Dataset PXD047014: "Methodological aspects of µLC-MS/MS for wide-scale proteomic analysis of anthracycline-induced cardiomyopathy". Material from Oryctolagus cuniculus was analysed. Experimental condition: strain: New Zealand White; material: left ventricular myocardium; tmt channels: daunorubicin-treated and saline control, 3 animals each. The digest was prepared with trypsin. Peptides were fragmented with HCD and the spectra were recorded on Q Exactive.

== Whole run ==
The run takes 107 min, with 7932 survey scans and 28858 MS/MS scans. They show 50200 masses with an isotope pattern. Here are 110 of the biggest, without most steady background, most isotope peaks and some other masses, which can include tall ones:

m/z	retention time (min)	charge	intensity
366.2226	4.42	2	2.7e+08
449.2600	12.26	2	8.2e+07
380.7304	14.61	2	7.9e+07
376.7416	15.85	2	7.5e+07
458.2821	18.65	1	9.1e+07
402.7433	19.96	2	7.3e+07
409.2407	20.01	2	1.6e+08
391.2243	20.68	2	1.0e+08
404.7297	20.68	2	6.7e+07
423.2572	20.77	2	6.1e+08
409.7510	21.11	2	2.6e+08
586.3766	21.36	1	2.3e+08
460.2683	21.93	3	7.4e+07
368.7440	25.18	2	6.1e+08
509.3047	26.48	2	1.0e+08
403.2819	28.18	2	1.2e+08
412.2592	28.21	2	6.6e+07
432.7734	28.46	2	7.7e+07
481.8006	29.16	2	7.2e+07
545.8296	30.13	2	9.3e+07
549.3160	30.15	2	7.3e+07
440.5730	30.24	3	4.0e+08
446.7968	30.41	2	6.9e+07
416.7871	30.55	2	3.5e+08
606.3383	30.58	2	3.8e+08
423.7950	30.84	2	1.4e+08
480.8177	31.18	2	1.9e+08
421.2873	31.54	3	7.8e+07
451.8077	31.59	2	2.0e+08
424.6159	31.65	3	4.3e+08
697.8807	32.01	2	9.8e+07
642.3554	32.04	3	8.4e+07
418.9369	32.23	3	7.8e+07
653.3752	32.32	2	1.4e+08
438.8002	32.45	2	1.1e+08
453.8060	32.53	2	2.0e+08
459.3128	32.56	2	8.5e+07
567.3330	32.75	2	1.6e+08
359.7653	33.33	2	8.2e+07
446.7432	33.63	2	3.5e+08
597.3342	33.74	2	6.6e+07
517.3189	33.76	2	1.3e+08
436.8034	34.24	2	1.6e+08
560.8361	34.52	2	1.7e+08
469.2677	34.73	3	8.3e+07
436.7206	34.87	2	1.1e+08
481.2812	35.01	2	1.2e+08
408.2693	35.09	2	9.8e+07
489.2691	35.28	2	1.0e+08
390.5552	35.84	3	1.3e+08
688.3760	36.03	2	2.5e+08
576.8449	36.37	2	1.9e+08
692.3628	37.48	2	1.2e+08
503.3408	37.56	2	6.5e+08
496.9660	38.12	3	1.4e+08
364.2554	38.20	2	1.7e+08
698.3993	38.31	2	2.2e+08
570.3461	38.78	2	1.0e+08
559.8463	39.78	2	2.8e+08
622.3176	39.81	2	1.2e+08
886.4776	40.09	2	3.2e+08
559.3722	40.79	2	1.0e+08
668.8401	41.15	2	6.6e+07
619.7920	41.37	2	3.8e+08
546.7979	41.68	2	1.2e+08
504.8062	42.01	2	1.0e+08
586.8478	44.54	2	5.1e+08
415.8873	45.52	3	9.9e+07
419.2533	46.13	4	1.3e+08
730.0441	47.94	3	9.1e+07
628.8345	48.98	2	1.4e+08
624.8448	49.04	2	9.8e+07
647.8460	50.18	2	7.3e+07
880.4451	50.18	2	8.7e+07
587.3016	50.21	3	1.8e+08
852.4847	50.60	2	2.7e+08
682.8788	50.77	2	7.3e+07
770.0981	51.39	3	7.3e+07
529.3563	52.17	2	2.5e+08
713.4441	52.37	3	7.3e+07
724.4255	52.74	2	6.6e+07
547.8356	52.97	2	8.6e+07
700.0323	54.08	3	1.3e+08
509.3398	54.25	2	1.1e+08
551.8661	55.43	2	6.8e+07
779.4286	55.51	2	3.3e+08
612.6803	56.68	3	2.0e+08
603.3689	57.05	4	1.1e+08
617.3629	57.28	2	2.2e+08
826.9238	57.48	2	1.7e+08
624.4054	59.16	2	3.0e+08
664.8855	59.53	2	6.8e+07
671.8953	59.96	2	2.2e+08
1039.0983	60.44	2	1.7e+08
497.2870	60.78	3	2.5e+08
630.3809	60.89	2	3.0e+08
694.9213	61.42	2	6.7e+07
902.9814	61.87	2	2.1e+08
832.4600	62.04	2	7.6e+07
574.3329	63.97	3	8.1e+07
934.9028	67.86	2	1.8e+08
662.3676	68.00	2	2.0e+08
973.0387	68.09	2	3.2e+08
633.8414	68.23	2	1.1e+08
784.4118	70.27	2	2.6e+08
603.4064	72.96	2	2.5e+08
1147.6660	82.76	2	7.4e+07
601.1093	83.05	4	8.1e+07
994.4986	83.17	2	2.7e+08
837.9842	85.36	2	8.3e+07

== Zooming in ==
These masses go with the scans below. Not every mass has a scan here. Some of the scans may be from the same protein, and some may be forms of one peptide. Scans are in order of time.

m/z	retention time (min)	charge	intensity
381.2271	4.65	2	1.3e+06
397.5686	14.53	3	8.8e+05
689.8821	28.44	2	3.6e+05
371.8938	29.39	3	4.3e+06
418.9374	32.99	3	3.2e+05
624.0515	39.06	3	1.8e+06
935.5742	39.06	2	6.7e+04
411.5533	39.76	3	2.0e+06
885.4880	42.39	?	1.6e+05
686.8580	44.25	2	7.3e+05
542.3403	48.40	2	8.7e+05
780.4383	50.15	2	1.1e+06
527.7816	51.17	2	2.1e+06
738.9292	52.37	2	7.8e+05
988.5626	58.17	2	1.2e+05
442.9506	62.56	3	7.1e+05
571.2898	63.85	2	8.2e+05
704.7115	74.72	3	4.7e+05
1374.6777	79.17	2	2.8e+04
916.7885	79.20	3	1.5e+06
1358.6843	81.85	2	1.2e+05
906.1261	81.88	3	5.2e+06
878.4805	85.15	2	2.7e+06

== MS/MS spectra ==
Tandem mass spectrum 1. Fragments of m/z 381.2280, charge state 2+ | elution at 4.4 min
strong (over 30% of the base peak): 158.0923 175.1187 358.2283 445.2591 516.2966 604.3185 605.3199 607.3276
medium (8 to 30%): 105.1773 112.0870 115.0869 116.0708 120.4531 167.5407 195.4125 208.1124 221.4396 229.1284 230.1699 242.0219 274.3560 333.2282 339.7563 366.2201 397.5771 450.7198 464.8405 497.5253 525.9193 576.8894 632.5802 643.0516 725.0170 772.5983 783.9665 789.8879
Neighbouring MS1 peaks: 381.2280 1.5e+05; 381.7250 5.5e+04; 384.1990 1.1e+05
Match: none found

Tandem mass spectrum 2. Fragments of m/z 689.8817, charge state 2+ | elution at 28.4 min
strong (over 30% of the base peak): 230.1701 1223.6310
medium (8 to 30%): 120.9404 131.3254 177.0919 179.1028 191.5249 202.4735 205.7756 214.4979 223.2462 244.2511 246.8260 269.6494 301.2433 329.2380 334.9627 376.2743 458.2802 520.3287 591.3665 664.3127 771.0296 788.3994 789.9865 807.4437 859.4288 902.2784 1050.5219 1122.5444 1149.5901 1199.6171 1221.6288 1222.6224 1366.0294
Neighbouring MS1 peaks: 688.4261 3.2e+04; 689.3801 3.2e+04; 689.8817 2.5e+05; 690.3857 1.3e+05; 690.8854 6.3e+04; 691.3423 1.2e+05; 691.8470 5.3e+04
Match: (+229.16)-VENSEAGSK(+229.16) [0.90]
From: Myosin light chain kinase, smooth muscle (MYLK, P29294)
Peaks accounted for: 230.1701 [intact tag] | 301.2433 [a1] | 329.2380 [b1] | 376.2743 [y1] | 458.2802 [b2] | 520.3287 [y3] | 591.3665 [y4] | 788.3994 [b5] | 807.4437 [y6] | 859.4288 [b6] | 1050.5219 [y8]

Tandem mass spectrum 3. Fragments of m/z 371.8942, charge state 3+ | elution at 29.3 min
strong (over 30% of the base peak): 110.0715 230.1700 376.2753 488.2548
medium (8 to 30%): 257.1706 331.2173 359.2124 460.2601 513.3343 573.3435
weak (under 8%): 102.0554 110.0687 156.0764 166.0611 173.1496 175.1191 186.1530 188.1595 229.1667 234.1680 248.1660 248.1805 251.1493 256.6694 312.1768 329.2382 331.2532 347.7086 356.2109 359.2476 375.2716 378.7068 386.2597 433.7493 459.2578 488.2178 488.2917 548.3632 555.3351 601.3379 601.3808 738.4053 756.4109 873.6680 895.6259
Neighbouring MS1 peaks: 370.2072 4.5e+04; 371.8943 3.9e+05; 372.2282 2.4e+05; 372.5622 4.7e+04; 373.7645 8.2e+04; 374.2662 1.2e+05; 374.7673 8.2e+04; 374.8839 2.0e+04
Match: M(+15.99)LLNLHK(+229.16) [0.75]
From: 26S proteasome non-ATPase regulatory subunit 14 (PSMD14, A0A5F9DN62), if the peptide is right
Peaks accounted for: 110.0715 [immonium H] | 230.1700 [intact tag] | 251.1493 [internal LH] | 257.1706 [y2²⁺] | 359.2476 [y1-NH3] | 376.2753 [y1] | 460.2601 [a4] | 488.2548 [b4] | 513.3343 [y2] | 573.3435 [a5] | 601.3379 [b5]

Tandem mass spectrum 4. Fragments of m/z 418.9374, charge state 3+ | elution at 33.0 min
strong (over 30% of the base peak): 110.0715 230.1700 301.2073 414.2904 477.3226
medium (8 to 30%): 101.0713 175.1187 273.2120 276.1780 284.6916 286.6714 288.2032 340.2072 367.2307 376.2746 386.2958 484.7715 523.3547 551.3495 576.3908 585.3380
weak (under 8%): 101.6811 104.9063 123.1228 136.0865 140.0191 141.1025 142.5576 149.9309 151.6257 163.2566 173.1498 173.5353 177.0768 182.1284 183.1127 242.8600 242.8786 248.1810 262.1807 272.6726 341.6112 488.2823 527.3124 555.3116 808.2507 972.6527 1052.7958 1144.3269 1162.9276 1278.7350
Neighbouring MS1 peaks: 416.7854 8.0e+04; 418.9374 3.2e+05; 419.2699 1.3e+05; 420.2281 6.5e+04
Match: not identified

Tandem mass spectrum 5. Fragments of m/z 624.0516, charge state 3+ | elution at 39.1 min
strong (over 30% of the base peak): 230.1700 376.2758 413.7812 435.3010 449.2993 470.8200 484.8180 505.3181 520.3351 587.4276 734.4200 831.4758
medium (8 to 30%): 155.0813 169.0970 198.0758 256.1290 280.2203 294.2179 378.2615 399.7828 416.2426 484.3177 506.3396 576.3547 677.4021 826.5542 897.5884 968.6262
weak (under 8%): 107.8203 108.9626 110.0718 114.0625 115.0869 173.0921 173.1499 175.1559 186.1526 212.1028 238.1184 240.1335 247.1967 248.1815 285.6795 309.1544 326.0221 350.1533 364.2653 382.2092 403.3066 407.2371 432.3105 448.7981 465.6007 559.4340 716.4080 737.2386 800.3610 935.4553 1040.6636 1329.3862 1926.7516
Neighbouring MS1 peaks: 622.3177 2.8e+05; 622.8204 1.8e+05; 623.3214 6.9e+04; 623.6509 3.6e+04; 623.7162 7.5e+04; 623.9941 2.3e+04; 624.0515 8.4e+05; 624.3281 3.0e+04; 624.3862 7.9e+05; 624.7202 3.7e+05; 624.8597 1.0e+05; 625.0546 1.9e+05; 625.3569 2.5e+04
Match: (+229.16)-K(+229.16)PAAAAAPGTAEK(+229.16) [0.99]
From: Serpin domain-containing protein (A0A5F9C4W7)
Peaks accounted for: 155.0813 [internal PG] | 169.0970 [internal PA] | 173.0921 [internal TA] | 230.1700 [intact tag] | 238.1184 [internal PGT-H2O] | 240.1335 [internal PAA] | 256.1290 [internal PGT] | 294.2179 [b1²⁺] | 376.2758 [y1] | 378.2615 [b3²⁺] | 382.2092 [internal PAAAA] | 407.2371 [y6-H2O²⁺] | 413.7812 [b4²⁺] | 416.2426 [y6²⁺] | 449.2993 [b5²⁺] | 484.8180 [b6²⁺] | 505.3181 [y2] | 520.3351 [b7²⁺] | 559.4340 [a1] | 576.3547 [y3] | 587.4276 [b1] | 677.4021 [y4] | 716.4080 [y5-H2O] | 734.4200 [y5] | 826.5542 [b4] | 831.4758 [y6] | 897.5884 [b5] | 968.6262 [b6]

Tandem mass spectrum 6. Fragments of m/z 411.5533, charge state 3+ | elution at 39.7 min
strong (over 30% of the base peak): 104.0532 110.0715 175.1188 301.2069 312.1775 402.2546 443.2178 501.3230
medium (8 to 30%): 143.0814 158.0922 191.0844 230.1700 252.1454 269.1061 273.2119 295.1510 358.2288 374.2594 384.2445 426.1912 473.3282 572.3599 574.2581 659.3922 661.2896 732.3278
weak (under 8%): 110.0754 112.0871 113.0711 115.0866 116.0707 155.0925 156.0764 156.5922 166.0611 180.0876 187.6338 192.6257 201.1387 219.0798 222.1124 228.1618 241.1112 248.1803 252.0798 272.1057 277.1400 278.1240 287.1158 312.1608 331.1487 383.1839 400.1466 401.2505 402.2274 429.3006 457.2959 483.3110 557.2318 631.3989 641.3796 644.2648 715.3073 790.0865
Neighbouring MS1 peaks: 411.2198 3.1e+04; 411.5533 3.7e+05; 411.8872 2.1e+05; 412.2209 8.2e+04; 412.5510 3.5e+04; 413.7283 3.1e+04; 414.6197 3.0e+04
Match: (+229.16)-ATVASMMHR [0.99]
From: Calcium/calmodulin-dependent protein kinase type II subunit delta (CAMK2D, O77708)
Peaks accounted for: 104.0532 [immonium M] | 110.0715 [immonium H] | 112.0871 [immonium R-NH3] | 156.5922 [y2²⁺] | 158.0922 [y1-NH3] | 175.1188 [y1] | 191.0844 [internal SM-CO] | 219.0798 [internal SM] | 222.1124 [y3²⁺] | 230.1700 [intact tag] | 241.1112 [internal MH-CO] | 269.1061 [internal MH] | 273.2119 [a1] | 295.1510 [y2-NH3] | 301.2069 [b1] | 312.1775 [y2] | 331.1487 [y5²⁺] | 374.2594 [a2] | 384.2445 [b2-H2O] | 400.1466 [internal MMH] | 402.2546 [b2] | 426.1912 [y3-NH3] | 443.2178 [y3] | 473.3282 [a3] | 483.3110 [b3-H2O] | 501.3230 [b3] | 557.2318 [y4-NH3] | 572.3599 [b4] | 574.2581 [y4] | 631.3989 [a5] | 641.3796 [b5-H2O] | 644.2648 [y5-NH3] | 659.3922 [b5] | 661.2896 [y5] | 715.3073 [y6-NH3] | 732.3278 [y6]

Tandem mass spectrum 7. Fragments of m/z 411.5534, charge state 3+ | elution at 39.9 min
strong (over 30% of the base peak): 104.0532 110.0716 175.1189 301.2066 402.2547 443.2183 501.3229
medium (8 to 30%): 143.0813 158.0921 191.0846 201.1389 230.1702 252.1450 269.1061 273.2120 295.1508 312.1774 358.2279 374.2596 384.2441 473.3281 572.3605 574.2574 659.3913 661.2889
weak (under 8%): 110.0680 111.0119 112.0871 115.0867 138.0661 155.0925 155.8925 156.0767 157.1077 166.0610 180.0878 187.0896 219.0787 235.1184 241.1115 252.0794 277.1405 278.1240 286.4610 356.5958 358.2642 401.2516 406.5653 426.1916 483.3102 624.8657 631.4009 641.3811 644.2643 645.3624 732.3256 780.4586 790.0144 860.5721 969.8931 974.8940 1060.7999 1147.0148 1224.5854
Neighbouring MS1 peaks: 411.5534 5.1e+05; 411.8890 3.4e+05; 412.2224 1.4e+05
Same precursor as scan 6 and at about the same time. The peaks in common include scan 6's b4, b5, y1, y2, y3, y4, y5 and y6.
Match: (+229.16)-ATVASMMHR [0.99]
From: Calcium/calmodulin-dependent protein kinase type II subunit delta (CAMK2D, O77708)
Peaks accounted for: 104.0532 [immonium M] | 110.0716 [immonium H] | 112.0871 [immonium R-NH3] | 157.1077 [y1-H2O] | 158.0921 [y1-NH3] | 175.1189 [y1] | 191.0846 [internal SM-CO] | 219.0787 [internal SM] | 230.1702 [intact tag] | 241.1115 [internal MH-CO] | 269.1061 [internal MH] | 273.2120 [a1] | 295.1508 [y2-NH3] | 301.2066 [b1] | 312.1774 [y2] | 374.2596 [a2] | 384.2441 [b2-H2O] | 402.2547 [b2] | 426.1916 [y3-NH3] | 443.2183 [y3] | 473.3281 [a3] | 483.3102 [b3-H2O] | 501.3229 [b3] | 572.3605 [b4] | 574.2574 [y4] | 631.4009 [a5] | 641.3811 [b5-H2O] | 644.2643 [y5-NH3] | 659.3913 [b5] | 661.2889 [y5] | 732.3256 [y6]

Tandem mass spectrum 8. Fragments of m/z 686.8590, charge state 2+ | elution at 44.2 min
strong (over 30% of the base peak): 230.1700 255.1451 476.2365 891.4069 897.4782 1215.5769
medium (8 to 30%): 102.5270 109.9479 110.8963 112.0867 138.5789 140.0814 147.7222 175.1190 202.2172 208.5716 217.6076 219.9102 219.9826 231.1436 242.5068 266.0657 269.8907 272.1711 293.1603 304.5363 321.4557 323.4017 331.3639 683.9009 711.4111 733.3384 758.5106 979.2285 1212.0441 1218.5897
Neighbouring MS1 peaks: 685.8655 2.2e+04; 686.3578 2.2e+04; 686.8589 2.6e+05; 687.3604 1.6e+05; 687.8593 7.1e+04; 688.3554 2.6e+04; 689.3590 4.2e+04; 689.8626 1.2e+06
Match: (+229.16)-MDGEATGPLPR [0.99]
From: Pleckstrin homology-like domain family B member 1 (PHLDB1, A0A5F9DDJ2)
Peaks accounted for: 112.0867 [immonium R-NH3] | 175.1190 [y1] | 230.1700 [intact tag] | 255.1451 [y2-NH3] | 272.1711 [y2] | 476.2365 [b2] | 711.4111 [y7] | 733.3384 [b5] | 891.4069 [b7] | 897.4782 [y9]

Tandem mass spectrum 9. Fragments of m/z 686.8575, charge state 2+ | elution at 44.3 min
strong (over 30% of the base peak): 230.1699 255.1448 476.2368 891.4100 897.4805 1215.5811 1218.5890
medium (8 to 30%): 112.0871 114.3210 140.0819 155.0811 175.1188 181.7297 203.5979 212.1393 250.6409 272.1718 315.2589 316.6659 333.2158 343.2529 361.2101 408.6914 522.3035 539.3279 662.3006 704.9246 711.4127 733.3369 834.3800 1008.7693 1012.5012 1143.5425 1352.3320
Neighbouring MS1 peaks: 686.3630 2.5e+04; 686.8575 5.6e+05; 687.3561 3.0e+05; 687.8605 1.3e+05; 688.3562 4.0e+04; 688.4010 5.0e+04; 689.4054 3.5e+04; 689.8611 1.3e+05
Same precursor as scan 8 and at about the same time. The peaks in common include that scan's b2, b5, b7, y1, y2, y7 and y9.
Match: (+229.16)-MDGEATGPLPR [0.99]
From: Pleckstrin homology-like domain family B member 1 (PHLDB1, A0A5F9DDJ2)
Peaks accounted for: 112.0871 [immonium R-NH3] | 155.0811 [internal GP] | 175.1188 [y1] | 230.1699 [intact tag] | 255.1448 [y2-NH3] | 272.1718 [y2] | 333.2158 [a1] | 361.2101 [b1] | 476.2368 [b2] | 522.3035 [y5-NH3] | 539.3279 [y5] | 662.3006 [b4] | 711.4127 [y7] | 733.3369 [b5] | 834.3800 [b6] | 891.4100 [b7] | 897.4805 [y9] | 1012.5012 [y10]

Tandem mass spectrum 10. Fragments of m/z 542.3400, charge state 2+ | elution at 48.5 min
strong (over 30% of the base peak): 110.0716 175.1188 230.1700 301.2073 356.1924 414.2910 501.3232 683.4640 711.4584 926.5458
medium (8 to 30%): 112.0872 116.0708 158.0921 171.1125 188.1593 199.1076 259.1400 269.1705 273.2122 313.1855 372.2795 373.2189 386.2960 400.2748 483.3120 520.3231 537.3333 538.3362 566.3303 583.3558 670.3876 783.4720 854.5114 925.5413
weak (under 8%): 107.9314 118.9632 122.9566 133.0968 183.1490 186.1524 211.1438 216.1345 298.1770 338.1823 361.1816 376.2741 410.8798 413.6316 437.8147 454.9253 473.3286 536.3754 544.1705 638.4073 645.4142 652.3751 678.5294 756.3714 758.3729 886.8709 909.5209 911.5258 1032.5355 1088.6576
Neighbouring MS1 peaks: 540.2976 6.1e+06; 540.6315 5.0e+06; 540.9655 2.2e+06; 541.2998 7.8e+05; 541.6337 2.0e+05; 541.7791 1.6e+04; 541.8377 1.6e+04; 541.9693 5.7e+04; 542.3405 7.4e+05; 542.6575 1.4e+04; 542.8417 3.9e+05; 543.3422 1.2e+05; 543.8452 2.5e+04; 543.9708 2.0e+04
Match: (+229.16)-ALSPLPTR [0.95]
From: Pleckstrin homology-like domain family B member 1 (PHLDB1, A0A5F9DDJ2)
Peaks accounted for: 112.0872 [immonium R-NH3] | 158.0921 [y1-NH3] | 171.1125 [internal PT-CO] | 175.1188 [y1] | 183.1490 [internal PL-CO] | 199.1076 [internal PT] | 211.1438 [internal PL] | 230.1700 [intact tag] | 259.1400 [y2-NH3] | 273.2122 [a1] | 298.1770 [internal LSP] | 301.2073 [b1] | 356.1924 [y3-NH3] | 373.2189 [y3] | 386.2960 [a2] | 414.2910 [b2] | 473.3286 [a3] | 483.3120 [b3-H2O] | 501.3232 [b3] | 566.3303 [y5-NH3] | 583.3558 [y5] | 652.3751 [y6-H2O] | 670.3876 [y6] | 683.4640 [a5] | 711.4584 [b5] | 783.4720 [y7]

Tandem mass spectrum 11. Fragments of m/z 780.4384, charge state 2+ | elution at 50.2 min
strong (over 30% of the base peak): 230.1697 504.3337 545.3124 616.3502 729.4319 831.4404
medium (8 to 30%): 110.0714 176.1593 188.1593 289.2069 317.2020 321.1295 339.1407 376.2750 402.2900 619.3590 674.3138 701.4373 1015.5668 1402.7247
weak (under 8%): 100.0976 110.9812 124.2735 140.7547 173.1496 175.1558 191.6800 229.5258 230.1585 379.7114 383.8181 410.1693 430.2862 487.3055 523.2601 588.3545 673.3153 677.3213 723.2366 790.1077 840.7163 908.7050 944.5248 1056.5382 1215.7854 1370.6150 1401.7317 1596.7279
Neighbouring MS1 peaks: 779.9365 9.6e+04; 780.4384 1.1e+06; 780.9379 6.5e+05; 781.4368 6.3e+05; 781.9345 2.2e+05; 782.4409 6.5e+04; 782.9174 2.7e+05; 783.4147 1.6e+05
Match: (+229.16)-SIDAIPDN(+0.98)QK(+229.16) [0.99]
From: F-actin-capping protein subunit beta (CAPZB, A0A5F9CJZ7)
Peaks accounted for: 230.1697 [intact tag] | 289.2069 [a1] | 317.2020 [b1] | 376.2750 [y1] | 402.2900 [a2] | 430.2862 [b2] | 487.3055 [y2-NH3] | 504.3337 [y2] | 545.3124 [b3] | 588.3545 [a4] | 616.3502 [b4] | 619.3590 [y3] | 701.4373 [a5] | 729.4319 [b5] | 831.4404 [y5] | 944.5248 [y6] | 1015.5668 [y7] | 1056.5382 [b8]

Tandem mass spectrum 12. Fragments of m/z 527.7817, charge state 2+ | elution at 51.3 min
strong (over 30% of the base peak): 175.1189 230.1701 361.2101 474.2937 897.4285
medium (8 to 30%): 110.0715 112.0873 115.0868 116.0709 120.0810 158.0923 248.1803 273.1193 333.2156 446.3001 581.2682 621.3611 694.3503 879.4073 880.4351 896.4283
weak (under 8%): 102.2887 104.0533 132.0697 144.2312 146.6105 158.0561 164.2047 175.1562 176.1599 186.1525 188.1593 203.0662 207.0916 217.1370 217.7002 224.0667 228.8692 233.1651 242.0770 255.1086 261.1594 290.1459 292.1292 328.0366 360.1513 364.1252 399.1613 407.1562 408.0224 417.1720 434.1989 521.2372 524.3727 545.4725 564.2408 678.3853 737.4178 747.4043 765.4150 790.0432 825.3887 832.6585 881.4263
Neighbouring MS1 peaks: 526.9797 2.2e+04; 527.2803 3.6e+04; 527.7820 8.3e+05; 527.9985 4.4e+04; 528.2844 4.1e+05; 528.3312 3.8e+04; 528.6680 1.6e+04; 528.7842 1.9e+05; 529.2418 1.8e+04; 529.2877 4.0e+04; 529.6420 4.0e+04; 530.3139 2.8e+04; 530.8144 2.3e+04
Match: (+229.16)-MLFGSDR [0.99]
From: Glutathione S-transferase kappa 1 (GSTK1, U3KN22)
Peaks accounted for: 104.0533 [immonium M] | 112.0873 [immonium R-NH3] | 120.0810 [immonium F] | 158.0923 [y1-NH3] | 175.1189 [y1] | 203.0662 [internal SD] | 230.1701 [intact tag] | 233.1651 [internal LF-CO] | 261.1594 [internal LF] | 273.1193 [y2-NH3] | 290.1459 [y2] | 292.1292 [internal FGS] | 333.2156 [a1] | 360.1513 [y3-NH3] | 361.2101 [b1] | 407.1562 [internal FGSD] | 417.1720 [y4-NH3] | 434.1989 [y4] | 446.3001 [a2] | 474.2937 [b2] | 564.2408 [y5-NH3] | 581.2682 [y5] | 621.3611 [b3] | 678.3853 [b4] | 694.3503 [y6] | 737.4178 [a5] | 747.4043 [b5-H2O] | 765.4150 [b5] | 880.4351 [b6]

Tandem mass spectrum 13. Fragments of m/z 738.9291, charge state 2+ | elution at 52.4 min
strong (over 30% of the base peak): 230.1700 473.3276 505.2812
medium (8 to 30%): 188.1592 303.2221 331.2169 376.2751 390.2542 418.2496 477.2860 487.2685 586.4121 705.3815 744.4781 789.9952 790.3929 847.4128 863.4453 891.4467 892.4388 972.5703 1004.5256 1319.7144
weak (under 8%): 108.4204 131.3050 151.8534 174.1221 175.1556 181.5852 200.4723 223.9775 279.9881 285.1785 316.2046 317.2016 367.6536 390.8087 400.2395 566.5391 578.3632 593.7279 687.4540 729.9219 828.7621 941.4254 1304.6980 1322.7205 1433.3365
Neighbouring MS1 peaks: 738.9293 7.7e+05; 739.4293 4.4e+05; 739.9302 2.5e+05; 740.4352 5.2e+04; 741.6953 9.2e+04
Match: (+229.16)-TSSPMGTLPK(+229.16) [0.99]
From: Hydroxymethylglutaryl-CoA lyase, mitochondrial (GALE, G1T5X6)
Peaks accounted for: 230.1700 [intact tag] | 303.2221 [a1] | 331.2169 [b1] | 376.2751 [y1] | 390.2542 [a2] | 400.2395 [b2-H2O] | 418.2496 [b2] | 473.3276 [y2] | 477.2860 [a3] | 487.2685 [b3-H2O] | 505.2812 [b3] | 586.4121 [y3] | 687.4540 [y4] | 729.9219 [parent-H2O²⁺] | 744.4781 [y5] | 790.3929 [b6] | 863.4453 [a7] | 891.4467 [b7] | 972.5703 [y7] | 1004.5256 [b8]

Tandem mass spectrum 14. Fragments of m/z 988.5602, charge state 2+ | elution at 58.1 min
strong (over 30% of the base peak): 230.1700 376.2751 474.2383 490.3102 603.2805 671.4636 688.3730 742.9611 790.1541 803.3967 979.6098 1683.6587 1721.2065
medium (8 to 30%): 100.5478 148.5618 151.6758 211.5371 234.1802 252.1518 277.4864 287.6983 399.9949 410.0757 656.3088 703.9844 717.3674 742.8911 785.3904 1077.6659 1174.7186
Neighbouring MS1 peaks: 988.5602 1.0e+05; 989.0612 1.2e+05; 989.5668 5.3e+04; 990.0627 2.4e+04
Match: (+229.16)-EDEISPPPPNPVVK(+229.16) [0.90]
From: cAMP-dependent protein kinase type I-alpha regulatory subunit (PRKAR1A, G1TDN4)
Peaks accounted for: 230.1700 [intact tag] | 376.2751 [y1] | 474.2383 [b2] | 490.3102 [y7²⁺] | 603.2805 [b3] | 671.4636 [y4] | 785.3904 [b5-H2O] | 803.3967 [b5] | 979.6098 [y7]

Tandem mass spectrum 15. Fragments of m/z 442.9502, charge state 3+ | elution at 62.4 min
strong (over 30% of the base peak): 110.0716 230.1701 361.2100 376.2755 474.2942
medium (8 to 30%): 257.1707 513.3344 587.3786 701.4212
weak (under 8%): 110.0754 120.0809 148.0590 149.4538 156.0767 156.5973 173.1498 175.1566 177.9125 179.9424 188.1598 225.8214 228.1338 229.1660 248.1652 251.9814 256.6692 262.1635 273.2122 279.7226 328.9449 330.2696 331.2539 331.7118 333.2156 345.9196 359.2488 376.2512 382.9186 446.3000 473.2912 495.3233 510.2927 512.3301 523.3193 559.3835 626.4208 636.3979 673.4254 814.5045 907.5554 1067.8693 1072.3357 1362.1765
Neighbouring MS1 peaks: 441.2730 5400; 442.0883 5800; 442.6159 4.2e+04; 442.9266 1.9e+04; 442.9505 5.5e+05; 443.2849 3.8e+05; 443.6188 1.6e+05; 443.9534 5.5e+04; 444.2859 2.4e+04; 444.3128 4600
Match: (+229.16)-MLLNLHK(+229.16) [0.98]
From: 26S proteasome non-ATPase regulatory subunit 14 (PSMD14, A0A5F9DN62)
Peaks accounted for: 110.0716 [immonium H] | 228.1338 [internal LN] | 230.1701 [intact tag] | 257.1707 [y2²⁺] | 333.2156 [a1] | 359.2488 [y1-NH3] | 361.2100 [b1] | 376.2755 [y1] | 446.3000 [a2] | 474.2942 [b2] | 495.3233 [y2-H2O] | 513.3344 [y2] | 559.3835 [a3] | 587.3786 [b3] | 626.4208 [y3] | 673.4254 [a4] | 701.4212 [b4] | 814.5045 [b5]

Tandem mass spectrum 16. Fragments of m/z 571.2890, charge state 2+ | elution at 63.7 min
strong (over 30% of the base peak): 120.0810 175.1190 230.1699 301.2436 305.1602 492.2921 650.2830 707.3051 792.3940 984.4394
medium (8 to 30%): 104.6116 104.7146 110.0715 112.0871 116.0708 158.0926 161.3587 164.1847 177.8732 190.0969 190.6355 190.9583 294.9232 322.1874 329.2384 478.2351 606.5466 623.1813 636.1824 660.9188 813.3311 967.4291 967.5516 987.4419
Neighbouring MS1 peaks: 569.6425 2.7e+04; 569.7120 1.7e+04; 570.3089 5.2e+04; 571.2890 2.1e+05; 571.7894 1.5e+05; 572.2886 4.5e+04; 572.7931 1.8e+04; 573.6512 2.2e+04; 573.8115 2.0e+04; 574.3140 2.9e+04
Match: (+229.16)-VC(+45.99)GDGIFR [0.99]
From: Inositol polyphosphate 1-phosphatase (INPP1, G1SCE2)
Peaks accounted for: 112.0871 [immonium R-NH3] | 120.0810 [immonium F] | 158.0926 [y1-NH3] | 175.1190 [y1] | 230.1699 [intact tag] | 301.2436 [a1] | 305.1602 [y2-NH3] | 322.1874 [y2] | 329.2384 [b1] | 478.2351 [b2] | 492.2921 [y4] | 650.2830 [b4] | 707.3051 [b5] | 813.3311 [y7]

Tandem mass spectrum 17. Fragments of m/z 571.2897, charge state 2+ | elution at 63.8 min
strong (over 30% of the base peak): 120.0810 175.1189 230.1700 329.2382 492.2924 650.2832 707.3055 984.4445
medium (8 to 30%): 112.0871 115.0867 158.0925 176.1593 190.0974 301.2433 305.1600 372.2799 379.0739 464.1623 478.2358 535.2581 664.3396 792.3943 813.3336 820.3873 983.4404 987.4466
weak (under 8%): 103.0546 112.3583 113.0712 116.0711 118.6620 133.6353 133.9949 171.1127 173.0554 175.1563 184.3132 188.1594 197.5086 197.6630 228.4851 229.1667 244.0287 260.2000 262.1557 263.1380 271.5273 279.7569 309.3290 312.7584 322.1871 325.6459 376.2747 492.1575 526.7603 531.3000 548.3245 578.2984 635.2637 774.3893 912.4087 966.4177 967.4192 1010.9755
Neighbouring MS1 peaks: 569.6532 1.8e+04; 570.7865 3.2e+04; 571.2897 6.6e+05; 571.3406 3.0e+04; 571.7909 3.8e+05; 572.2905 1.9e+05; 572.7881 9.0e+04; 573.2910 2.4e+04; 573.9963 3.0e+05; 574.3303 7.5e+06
The same precursor as scan 16 and at about the same time. Shared peaks include scan 16's b1, b2, b4, b5, y1, y2, y4 and y7.
Match: (+229.16)-VC(+45.99)GDGIFR [0.99]
From: Inositol polyphosphate 1-phosphatase (INPP1, G1SCE2)
Peaks accounted for: 112.0871 [immonium R-NH3] | 120.0810 [immonium F] | 158.0925 [y1-NH3] | 171.1127 [internal GI] | 173.0554 [internal GD] | 175.1189 [y1] | 230.1700 [intact tag] | 301.2433 [a1] | 305.1600 [y2-NH3] | 322.1871 [y2] | 329.2382 [b1] | 379.0739 [internal C(+45.99)GDG] | 478.2358 [b2] | 492.2924 [y4] | 535.2581 [b3] | 650.2832 [b4] | 664.3396 [y6] | 707.3055 [b5] | 792.3943 [a6] | 813.3336 [y7] | 820.3873 [b6]

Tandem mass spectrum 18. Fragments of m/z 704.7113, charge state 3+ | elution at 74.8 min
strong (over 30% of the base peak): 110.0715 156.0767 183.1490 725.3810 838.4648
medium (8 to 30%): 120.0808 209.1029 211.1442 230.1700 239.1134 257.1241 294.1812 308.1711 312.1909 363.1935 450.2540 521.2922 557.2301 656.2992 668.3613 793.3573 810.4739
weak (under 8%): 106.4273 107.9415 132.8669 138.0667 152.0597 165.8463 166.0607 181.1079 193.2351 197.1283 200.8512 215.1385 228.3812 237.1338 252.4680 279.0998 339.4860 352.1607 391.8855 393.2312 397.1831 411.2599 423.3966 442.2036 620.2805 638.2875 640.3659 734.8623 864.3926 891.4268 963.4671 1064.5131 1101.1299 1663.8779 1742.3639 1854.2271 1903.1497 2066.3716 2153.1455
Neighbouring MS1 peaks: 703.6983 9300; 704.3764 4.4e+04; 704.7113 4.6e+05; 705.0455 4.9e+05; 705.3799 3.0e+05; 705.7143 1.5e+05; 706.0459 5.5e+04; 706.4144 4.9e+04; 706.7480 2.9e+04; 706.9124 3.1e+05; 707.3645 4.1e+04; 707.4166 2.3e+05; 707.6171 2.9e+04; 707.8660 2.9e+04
Match: (+229.16)-YGAFGLPITVAHVDGQTH [0.99]
From: Glutathione S-transferase kappa 1 (GSTK1, U3KN22)
Peaks accounted for: 110.0715 [immonium H] | 120.0808 [immonium F] | 138.0667 [y1-H2O] | 156.0767 [y1] | 181.1079 [internal AH-CO] | 183.1490 [internal LP-CO] | 197.1283 [internal IT-H2O] | 209.1029 [internal AH] | 211.1442 [internal LP] | 215.1385 [internal IT] | 230.1700 [intact tag] | 237.1338 [internal HV] | 239.1134 [y2-H2O] | 257.1241 [y2] | 294.1812 [internal PIT-H2O] | 308.1711 [internal VAH] | 312.1909 [internal PIT] | 352.1607 [internal HVD] | 393.2312 [b1] | 397.1831 [y7²⁺] | 411.2599 [internal PITV] | 442.2036 [y4] | 450.2540 [b2] | 521.2922 [b3] | 557.2301 [y5] | 638.2875 [y6-H2O] | 640.3659 [a4] | 656.2992 [y6] | 668.3613 [b4] | 725.3810 [b5] | 793.3573 [y7] | 810.4739 [a6] | 838.4648 [b6] | 864.3926 [y8] | 963.4671 [y9] | 1064.5131 [y10]

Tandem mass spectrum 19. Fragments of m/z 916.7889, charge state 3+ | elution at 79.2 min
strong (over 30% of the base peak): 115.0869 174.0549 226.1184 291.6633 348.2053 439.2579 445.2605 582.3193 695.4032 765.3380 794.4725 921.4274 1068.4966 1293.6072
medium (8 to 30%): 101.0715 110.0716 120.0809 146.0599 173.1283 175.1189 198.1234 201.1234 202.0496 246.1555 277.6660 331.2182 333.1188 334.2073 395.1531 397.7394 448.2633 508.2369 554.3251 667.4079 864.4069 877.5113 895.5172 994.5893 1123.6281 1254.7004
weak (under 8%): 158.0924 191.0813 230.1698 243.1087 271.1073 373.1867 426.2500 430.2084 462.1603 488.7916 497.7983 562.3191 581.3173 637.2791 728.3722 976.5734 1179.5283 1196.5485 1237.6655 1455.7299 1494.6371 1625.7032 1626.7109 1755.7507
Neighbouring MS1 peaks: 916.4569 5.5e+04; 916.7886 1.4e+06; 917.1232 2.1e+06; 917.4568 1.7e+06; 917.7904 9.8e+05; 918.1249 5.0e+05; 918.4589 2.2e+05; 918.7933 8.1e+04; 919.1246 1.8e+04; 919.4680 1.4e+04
Match: (+229.16)-TNHLVTVEGGW(+31.99)PQFGVGAEIC(+45.99)AR [0.90]
From: Pyruvate dehydrogenase E1 component subunit beta (PDHB, G1T9V1)
Peaks accounted for: 101.0715 [immonium Q] | 110.0716 [immonium H] | 120.0809 [immonium F] | 158.0924 [y1-NH3] | 173.1283 [internal VT-CO] | 175.1189 [y1] | 198.1234 [internal PQ-CO] | 201.1234 [internal VT] | 226.1184 [internal PQ] | 230.1698 [intact tag] | 246.1555 [y2] | 291.6633 [b3²⁺] | 331.2182 [b1] | 333.1188 [internal GGW(+31.99)] | 348.2053 [b4²⁺] | 373.1867 [internal PQF] | 395.1531 [y3] | 397.7394 [b5²⁺] | 430.2084 [internal PQFG] | 439.2579 [b6-H2O²⁺] | 445.2605 [b2] | 448.2633 [b6²⁺] | 462.1603 [internal EGGW(+31.99)] | 488.7916 [b7-H2O²⁺] | 497.7983 [b7²⁺] | 508.2369 [y4] | 554.3251 [a3] | 562.3191 [b8²⁺] | 582.3193 [b3] | 637.2791 [y5] | 667.4079 [a4] | 695.4032 [b4] | 728.3722 [b11²⁺] | 765.3380 [y7] | 794.4725 [b5] | 864.4069 [y8] | 877.5113 [b6-H2O] | 895.5172 [b6] | 921.4274 [y9] | 976.5734 [b7-H2O] | 994.5893 [b7] | 1068.4966 [y10] | 1123.6281 [b8] | 1179.5283 [y11-NH3] | 1196.5485 [y11] | 1237.6655 [b10] | 1293.6072 [y12] | 1455.7299 [b11] | 1494.6371 [y13-NH3]

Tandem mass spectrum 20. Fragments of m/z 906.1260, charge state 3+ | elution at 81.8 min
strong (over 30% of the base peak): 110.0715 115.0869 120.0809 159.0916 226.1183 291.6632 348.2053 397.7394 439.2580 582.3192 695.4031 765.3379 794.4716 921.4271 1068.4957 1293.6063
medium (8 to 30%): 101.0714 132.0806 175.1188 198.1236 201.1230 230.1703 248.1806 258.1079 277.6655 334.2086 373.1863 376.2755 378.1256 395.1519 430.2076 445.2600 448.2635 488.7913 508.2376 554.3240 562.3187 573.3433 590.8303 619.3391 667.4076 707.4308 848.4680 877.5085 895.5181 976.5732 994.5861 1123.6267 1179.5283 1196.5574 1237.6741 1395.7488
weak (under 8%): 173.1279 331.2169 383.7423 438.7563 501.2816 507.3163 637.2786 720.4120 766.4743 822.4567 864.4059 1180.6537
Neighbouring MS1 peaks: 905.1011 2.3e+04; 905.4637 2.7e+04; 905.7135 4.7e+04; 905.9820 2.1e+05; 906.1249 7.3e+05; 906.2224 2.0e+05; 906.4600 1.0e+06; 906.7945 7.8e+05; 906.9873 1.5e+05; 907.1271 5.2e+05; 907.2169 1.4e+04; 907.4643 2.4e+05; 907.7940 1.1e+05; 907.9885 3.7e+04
Compared with scan 19, this peptide measures about 31.99 Da lighter. The peaks in common include that scan's y4, y5, y7, y8, y9, y10, y11 and y12.
Match: (+229.16)-TNHLVTVEGGWPQFGVGAEIC(+45.99)AR [0.99]
From: Pyruvate dehydrogenase E1 component subunit beta (PDHB, G1T9V1)
Peaks accounted for: 101.0714 [immonium Q] | 110.0715 [immonium H] | 120.0809 [immonium F] | 159.0916 [immonium W] | 173.1279 [internal VT-CO] | 175.1188 [y1] | 198.1236 [internal PQ-CO] | 201.1230 [internal VT] | 226.1183 [internal PQ] | 230.1703 [intact tag] | 258.1079 [internal GAE] | 291.6632 [b3²⁺] | 331.2169 [b1] | 348.2053 [b4²⁺] | 373.1863 [internal PQF] | 378.1256 [y3-NH3] | 395.1519 [y3] | 397.7394 [b5²⁺] | 430.2076 [internal PQFG] | 439.2580 [b6-H2O²⁺] | 445.2600 [b2] | 448.2635 [b6²⁺] | 488.7913 [b7-H2O²⁺] | 508.2376 [y4] | 554.3240 [a3] | 562.3187 [b8²⁺] | 582.3192 [b3] | 590.8303 [b9²⁺] | 619.3391 [b10²⁺] | 637.2786 [y5] | 667.4076 [a4] | 695.4031 [b4] | 765.3379 [y7] | 766.4743 [a5] | 794.4716 [b5] | 864.4059 [y8] | 877.5085 [b6-H2O] | 895.5181 [b6] | 921.4271 [y9] | 976.5732 [b7-H2O] | 994.5861 [b7] | 1068.4957 [y10] | 1123.6267 [b8] | 1179.5283 [y11-NH3] | 1180.6537 [b9] | 1196.5574 [y11] | 1237.6741 [b10] | 1293.6063 [y12]

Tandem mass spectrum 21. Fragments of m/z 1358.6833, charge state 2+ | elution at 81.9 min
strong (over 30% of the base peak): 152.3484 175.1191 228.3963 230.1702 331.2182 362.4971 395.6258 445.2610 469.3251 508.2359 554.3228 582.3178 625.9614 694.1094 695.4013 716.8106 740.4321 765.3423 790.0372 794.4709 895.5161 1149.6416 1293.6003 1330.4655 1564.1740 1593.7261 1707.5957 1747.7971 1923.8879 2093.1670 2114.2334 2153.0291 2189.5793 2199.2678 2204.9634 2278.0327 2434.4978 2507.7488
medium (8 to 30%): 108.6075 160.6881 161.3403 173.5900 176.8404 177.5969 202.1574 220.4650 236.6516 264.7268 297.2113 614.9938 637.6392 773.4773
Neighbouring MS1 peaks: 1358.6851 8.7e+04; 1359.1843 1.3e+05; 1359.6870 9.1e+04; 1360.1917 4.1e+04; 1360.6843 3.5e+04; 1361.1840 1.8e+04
Same neutral mass as scan 20, in a different charge state and at about the same time. The peaks in common include that scan's b3, b4, b5, b6, y1, y4, y7 and y12.
Match: (+229.16)-TNHLVTVEGGWPQFGVGAEIC(+45.99)AR [0.99]
From: Pyruvate dehydrogenase E1 component subunit beta (PDHB, G1T9V1)
Peaks accounted for: 175.1191 [y1] | 230.1702 [intact tag] | 331.2182 [b1] | 445.2610 [b2] | 508.2359 [y4] | 554.3228 [a3] | 582.3178 [b3] | 695.4013 [b4] | 765.3423 [y7] | 794.4709 [b5] | 895.5161 [b6] | 1293.6003 [y12] | 1593.7261 [y15]

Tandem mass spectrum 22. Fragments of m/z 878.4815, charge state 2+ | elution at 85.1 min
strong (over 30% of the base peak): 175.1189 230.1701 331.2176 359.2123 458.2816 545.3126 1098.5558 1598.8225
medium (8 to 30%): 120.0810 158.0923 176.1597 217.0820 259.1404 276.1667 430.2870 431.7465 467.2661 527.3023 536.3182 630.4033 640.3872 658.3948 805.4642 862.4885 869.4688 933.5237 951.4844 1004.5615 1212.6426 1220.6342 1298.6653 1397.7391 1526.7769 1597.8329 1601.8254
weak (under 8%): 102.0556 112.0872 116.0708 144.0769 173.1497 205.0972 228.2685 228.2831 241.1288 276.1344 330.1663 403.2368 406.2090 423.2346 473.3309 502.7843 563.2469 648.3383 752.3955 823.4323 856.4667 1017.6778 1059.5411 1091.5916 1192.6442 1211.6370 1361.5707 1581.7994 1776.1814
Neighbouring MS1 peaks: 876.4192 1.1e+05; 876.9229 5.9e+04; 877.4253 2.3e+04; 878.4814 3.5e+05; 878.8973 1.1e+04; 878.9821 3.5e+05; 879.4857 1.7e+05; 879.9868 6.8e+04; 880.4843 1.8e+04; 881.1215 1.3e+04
Match: (+229.16)-EVSIFGAASELFTR [0.99]
From: Hydroxymethylglutaryl-CoA lyase, mitochondrial (GALE, G1T5X6)
Peaks accounted for: 102.0556 [immonium E] | 112.0872 [immonium R-NH3] | 120.0810 [immonium F] | 158.0923 [y1-NH3] | 175.1189 [y1] | 205.0972 [internal FG] | 217.0820 [internal SE] | 230.1701 [intact tag] | 259.1404 [y2-NH3] | 276.1344 [internal FGA] | 276.1667 [y2] | 330.1663 [internal SEL] | 331.2176 [a1] | 359.2123 [b1] | 406.2090 [y3-NH3] | 423.2346 [y3] | 430.2870 [a2] | 458.2816 [b2] | 527.3023 [b3-H2O] | 536.3182 [y4] | 545.3126 [b3] | 630.4033 [a4] | 640.3872 [b4-H2O] | 648.3383 [y5-NH3] | 658.3948 [b4] | 752.3955 [y6] | 805.4642 [b5] | 823.4323 [y7] | 862.4885 [b6] | 869.4688 [parent-H2O²⁺] | 933.5237 [b7] | 951.4844 [y9] | 1004.5615 [b8] | 1091.5916 [b9] | 1098.5558 [y10] | 1192.6442 [a10] | 1211.6370 [y11] | 1212.6426 [y11 13C] | 1220.6342 [b10] | 1298.6653 [y12] | 1397.7391 [y13]

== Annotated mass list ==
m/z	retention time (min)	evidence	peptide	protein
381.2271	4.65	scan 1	unassigned	-
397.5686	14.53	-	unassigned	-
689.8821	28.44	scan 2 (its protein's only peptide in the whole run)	(+229.16)-VENSEAGSK(+229.16)	MYLK (rests on one peptide)
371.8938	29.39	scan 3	M(+15.99)LLNLHK(+229.16) (uncertain)	PSMD14, if the peptide is right
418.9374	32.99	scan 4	unassigned	-
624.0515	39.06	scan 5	(+229.16)-K(+229.16)PAAAAAPGTAEK(+229.16)	Serpin domain-containing protein (A0A5F9C4W7)
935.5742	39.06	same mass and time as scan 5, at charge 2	(+229.16)-K(+229.16)PAAAAAPGTAEK(+229.16)	Serpin domain-containing protein (A0A5F9C4W7)
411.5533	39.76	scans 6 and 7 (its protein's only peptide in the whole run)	(+229.16)-ATVASMMHR	CAMK2D (rests on one peptide)
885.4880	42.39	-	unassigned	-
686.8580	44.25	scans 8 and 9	(+229.16)-MDGEATGPLPR	PHLDB1
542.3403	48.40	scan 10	(+229.16)-ALSPLPTR	PHLDB1
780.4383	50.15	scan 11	(+229.16)-SIDAIPDN(+0.98)QK(+229.16)	CAPZB
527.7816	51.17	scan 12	(+229.16)-MLFGSDR	GSTK1
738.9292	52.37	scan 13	(+229.16)-TSSPMGTLPK(+229.16)	GALE
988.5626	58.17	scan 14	(+229.16)-EDEISPPPPNPVVK(+229.16)	PRKAR1A
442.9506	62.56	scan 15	(+229.16)-MLLNLHK(+229.16)	PSMD14
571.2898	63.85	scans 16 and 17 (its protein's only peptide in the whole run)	(+229.16)-VC(+45.99)GDGIFR	INPP1 (rests on one peptide)
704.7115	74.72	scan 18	(+229.16)-YGAFGLPITVAHVDGQTH	GSTK1
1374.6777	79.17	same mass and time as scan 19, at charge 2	(+229.16)-TNHLVTVEGGW(+31.99)PQFGVGAEIC(+45.99)AR	PDHB
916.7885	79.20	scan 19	(+229.16)-TNHLVTVEGGW(+31.99)PQFGVGAEIC(+45.99)AR	PDHB
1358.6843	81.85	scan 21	(+229.16)-TNHLVTVEGGWPQFGVGAEIC(+45.99)AR	PDHB
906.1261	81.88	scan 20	(+229.16)-TNHLVTVEGGWPQFGVGAEIC(+45.99)AR	PDHB
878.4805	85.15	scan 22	(+229.16)-EVSIFGAASELFTR	GALE

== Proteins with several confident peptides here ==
- Scans 8, 9 and 10: 2 peptides of Pleckstrin homology-like domain family B member 1 (PHLDB1, A0A5F9DDJ2). These scans cover residues 469-476 and 1153-1163 of its 1573 residues.
- Scans 12 and 18: 2 peptides of Glutathione S-transferase kappa 1 (GSTK1, U3KN22). These scans cover residues 308-332 of its 354 residues.
- Scans 13 and 22: 2 peptides of Hydroxymethylglutaryl-CoA lyase, mitochondrial (GALE, G1T5X6). These scans cover residues 23-32 and 124-137 of its 326 residues.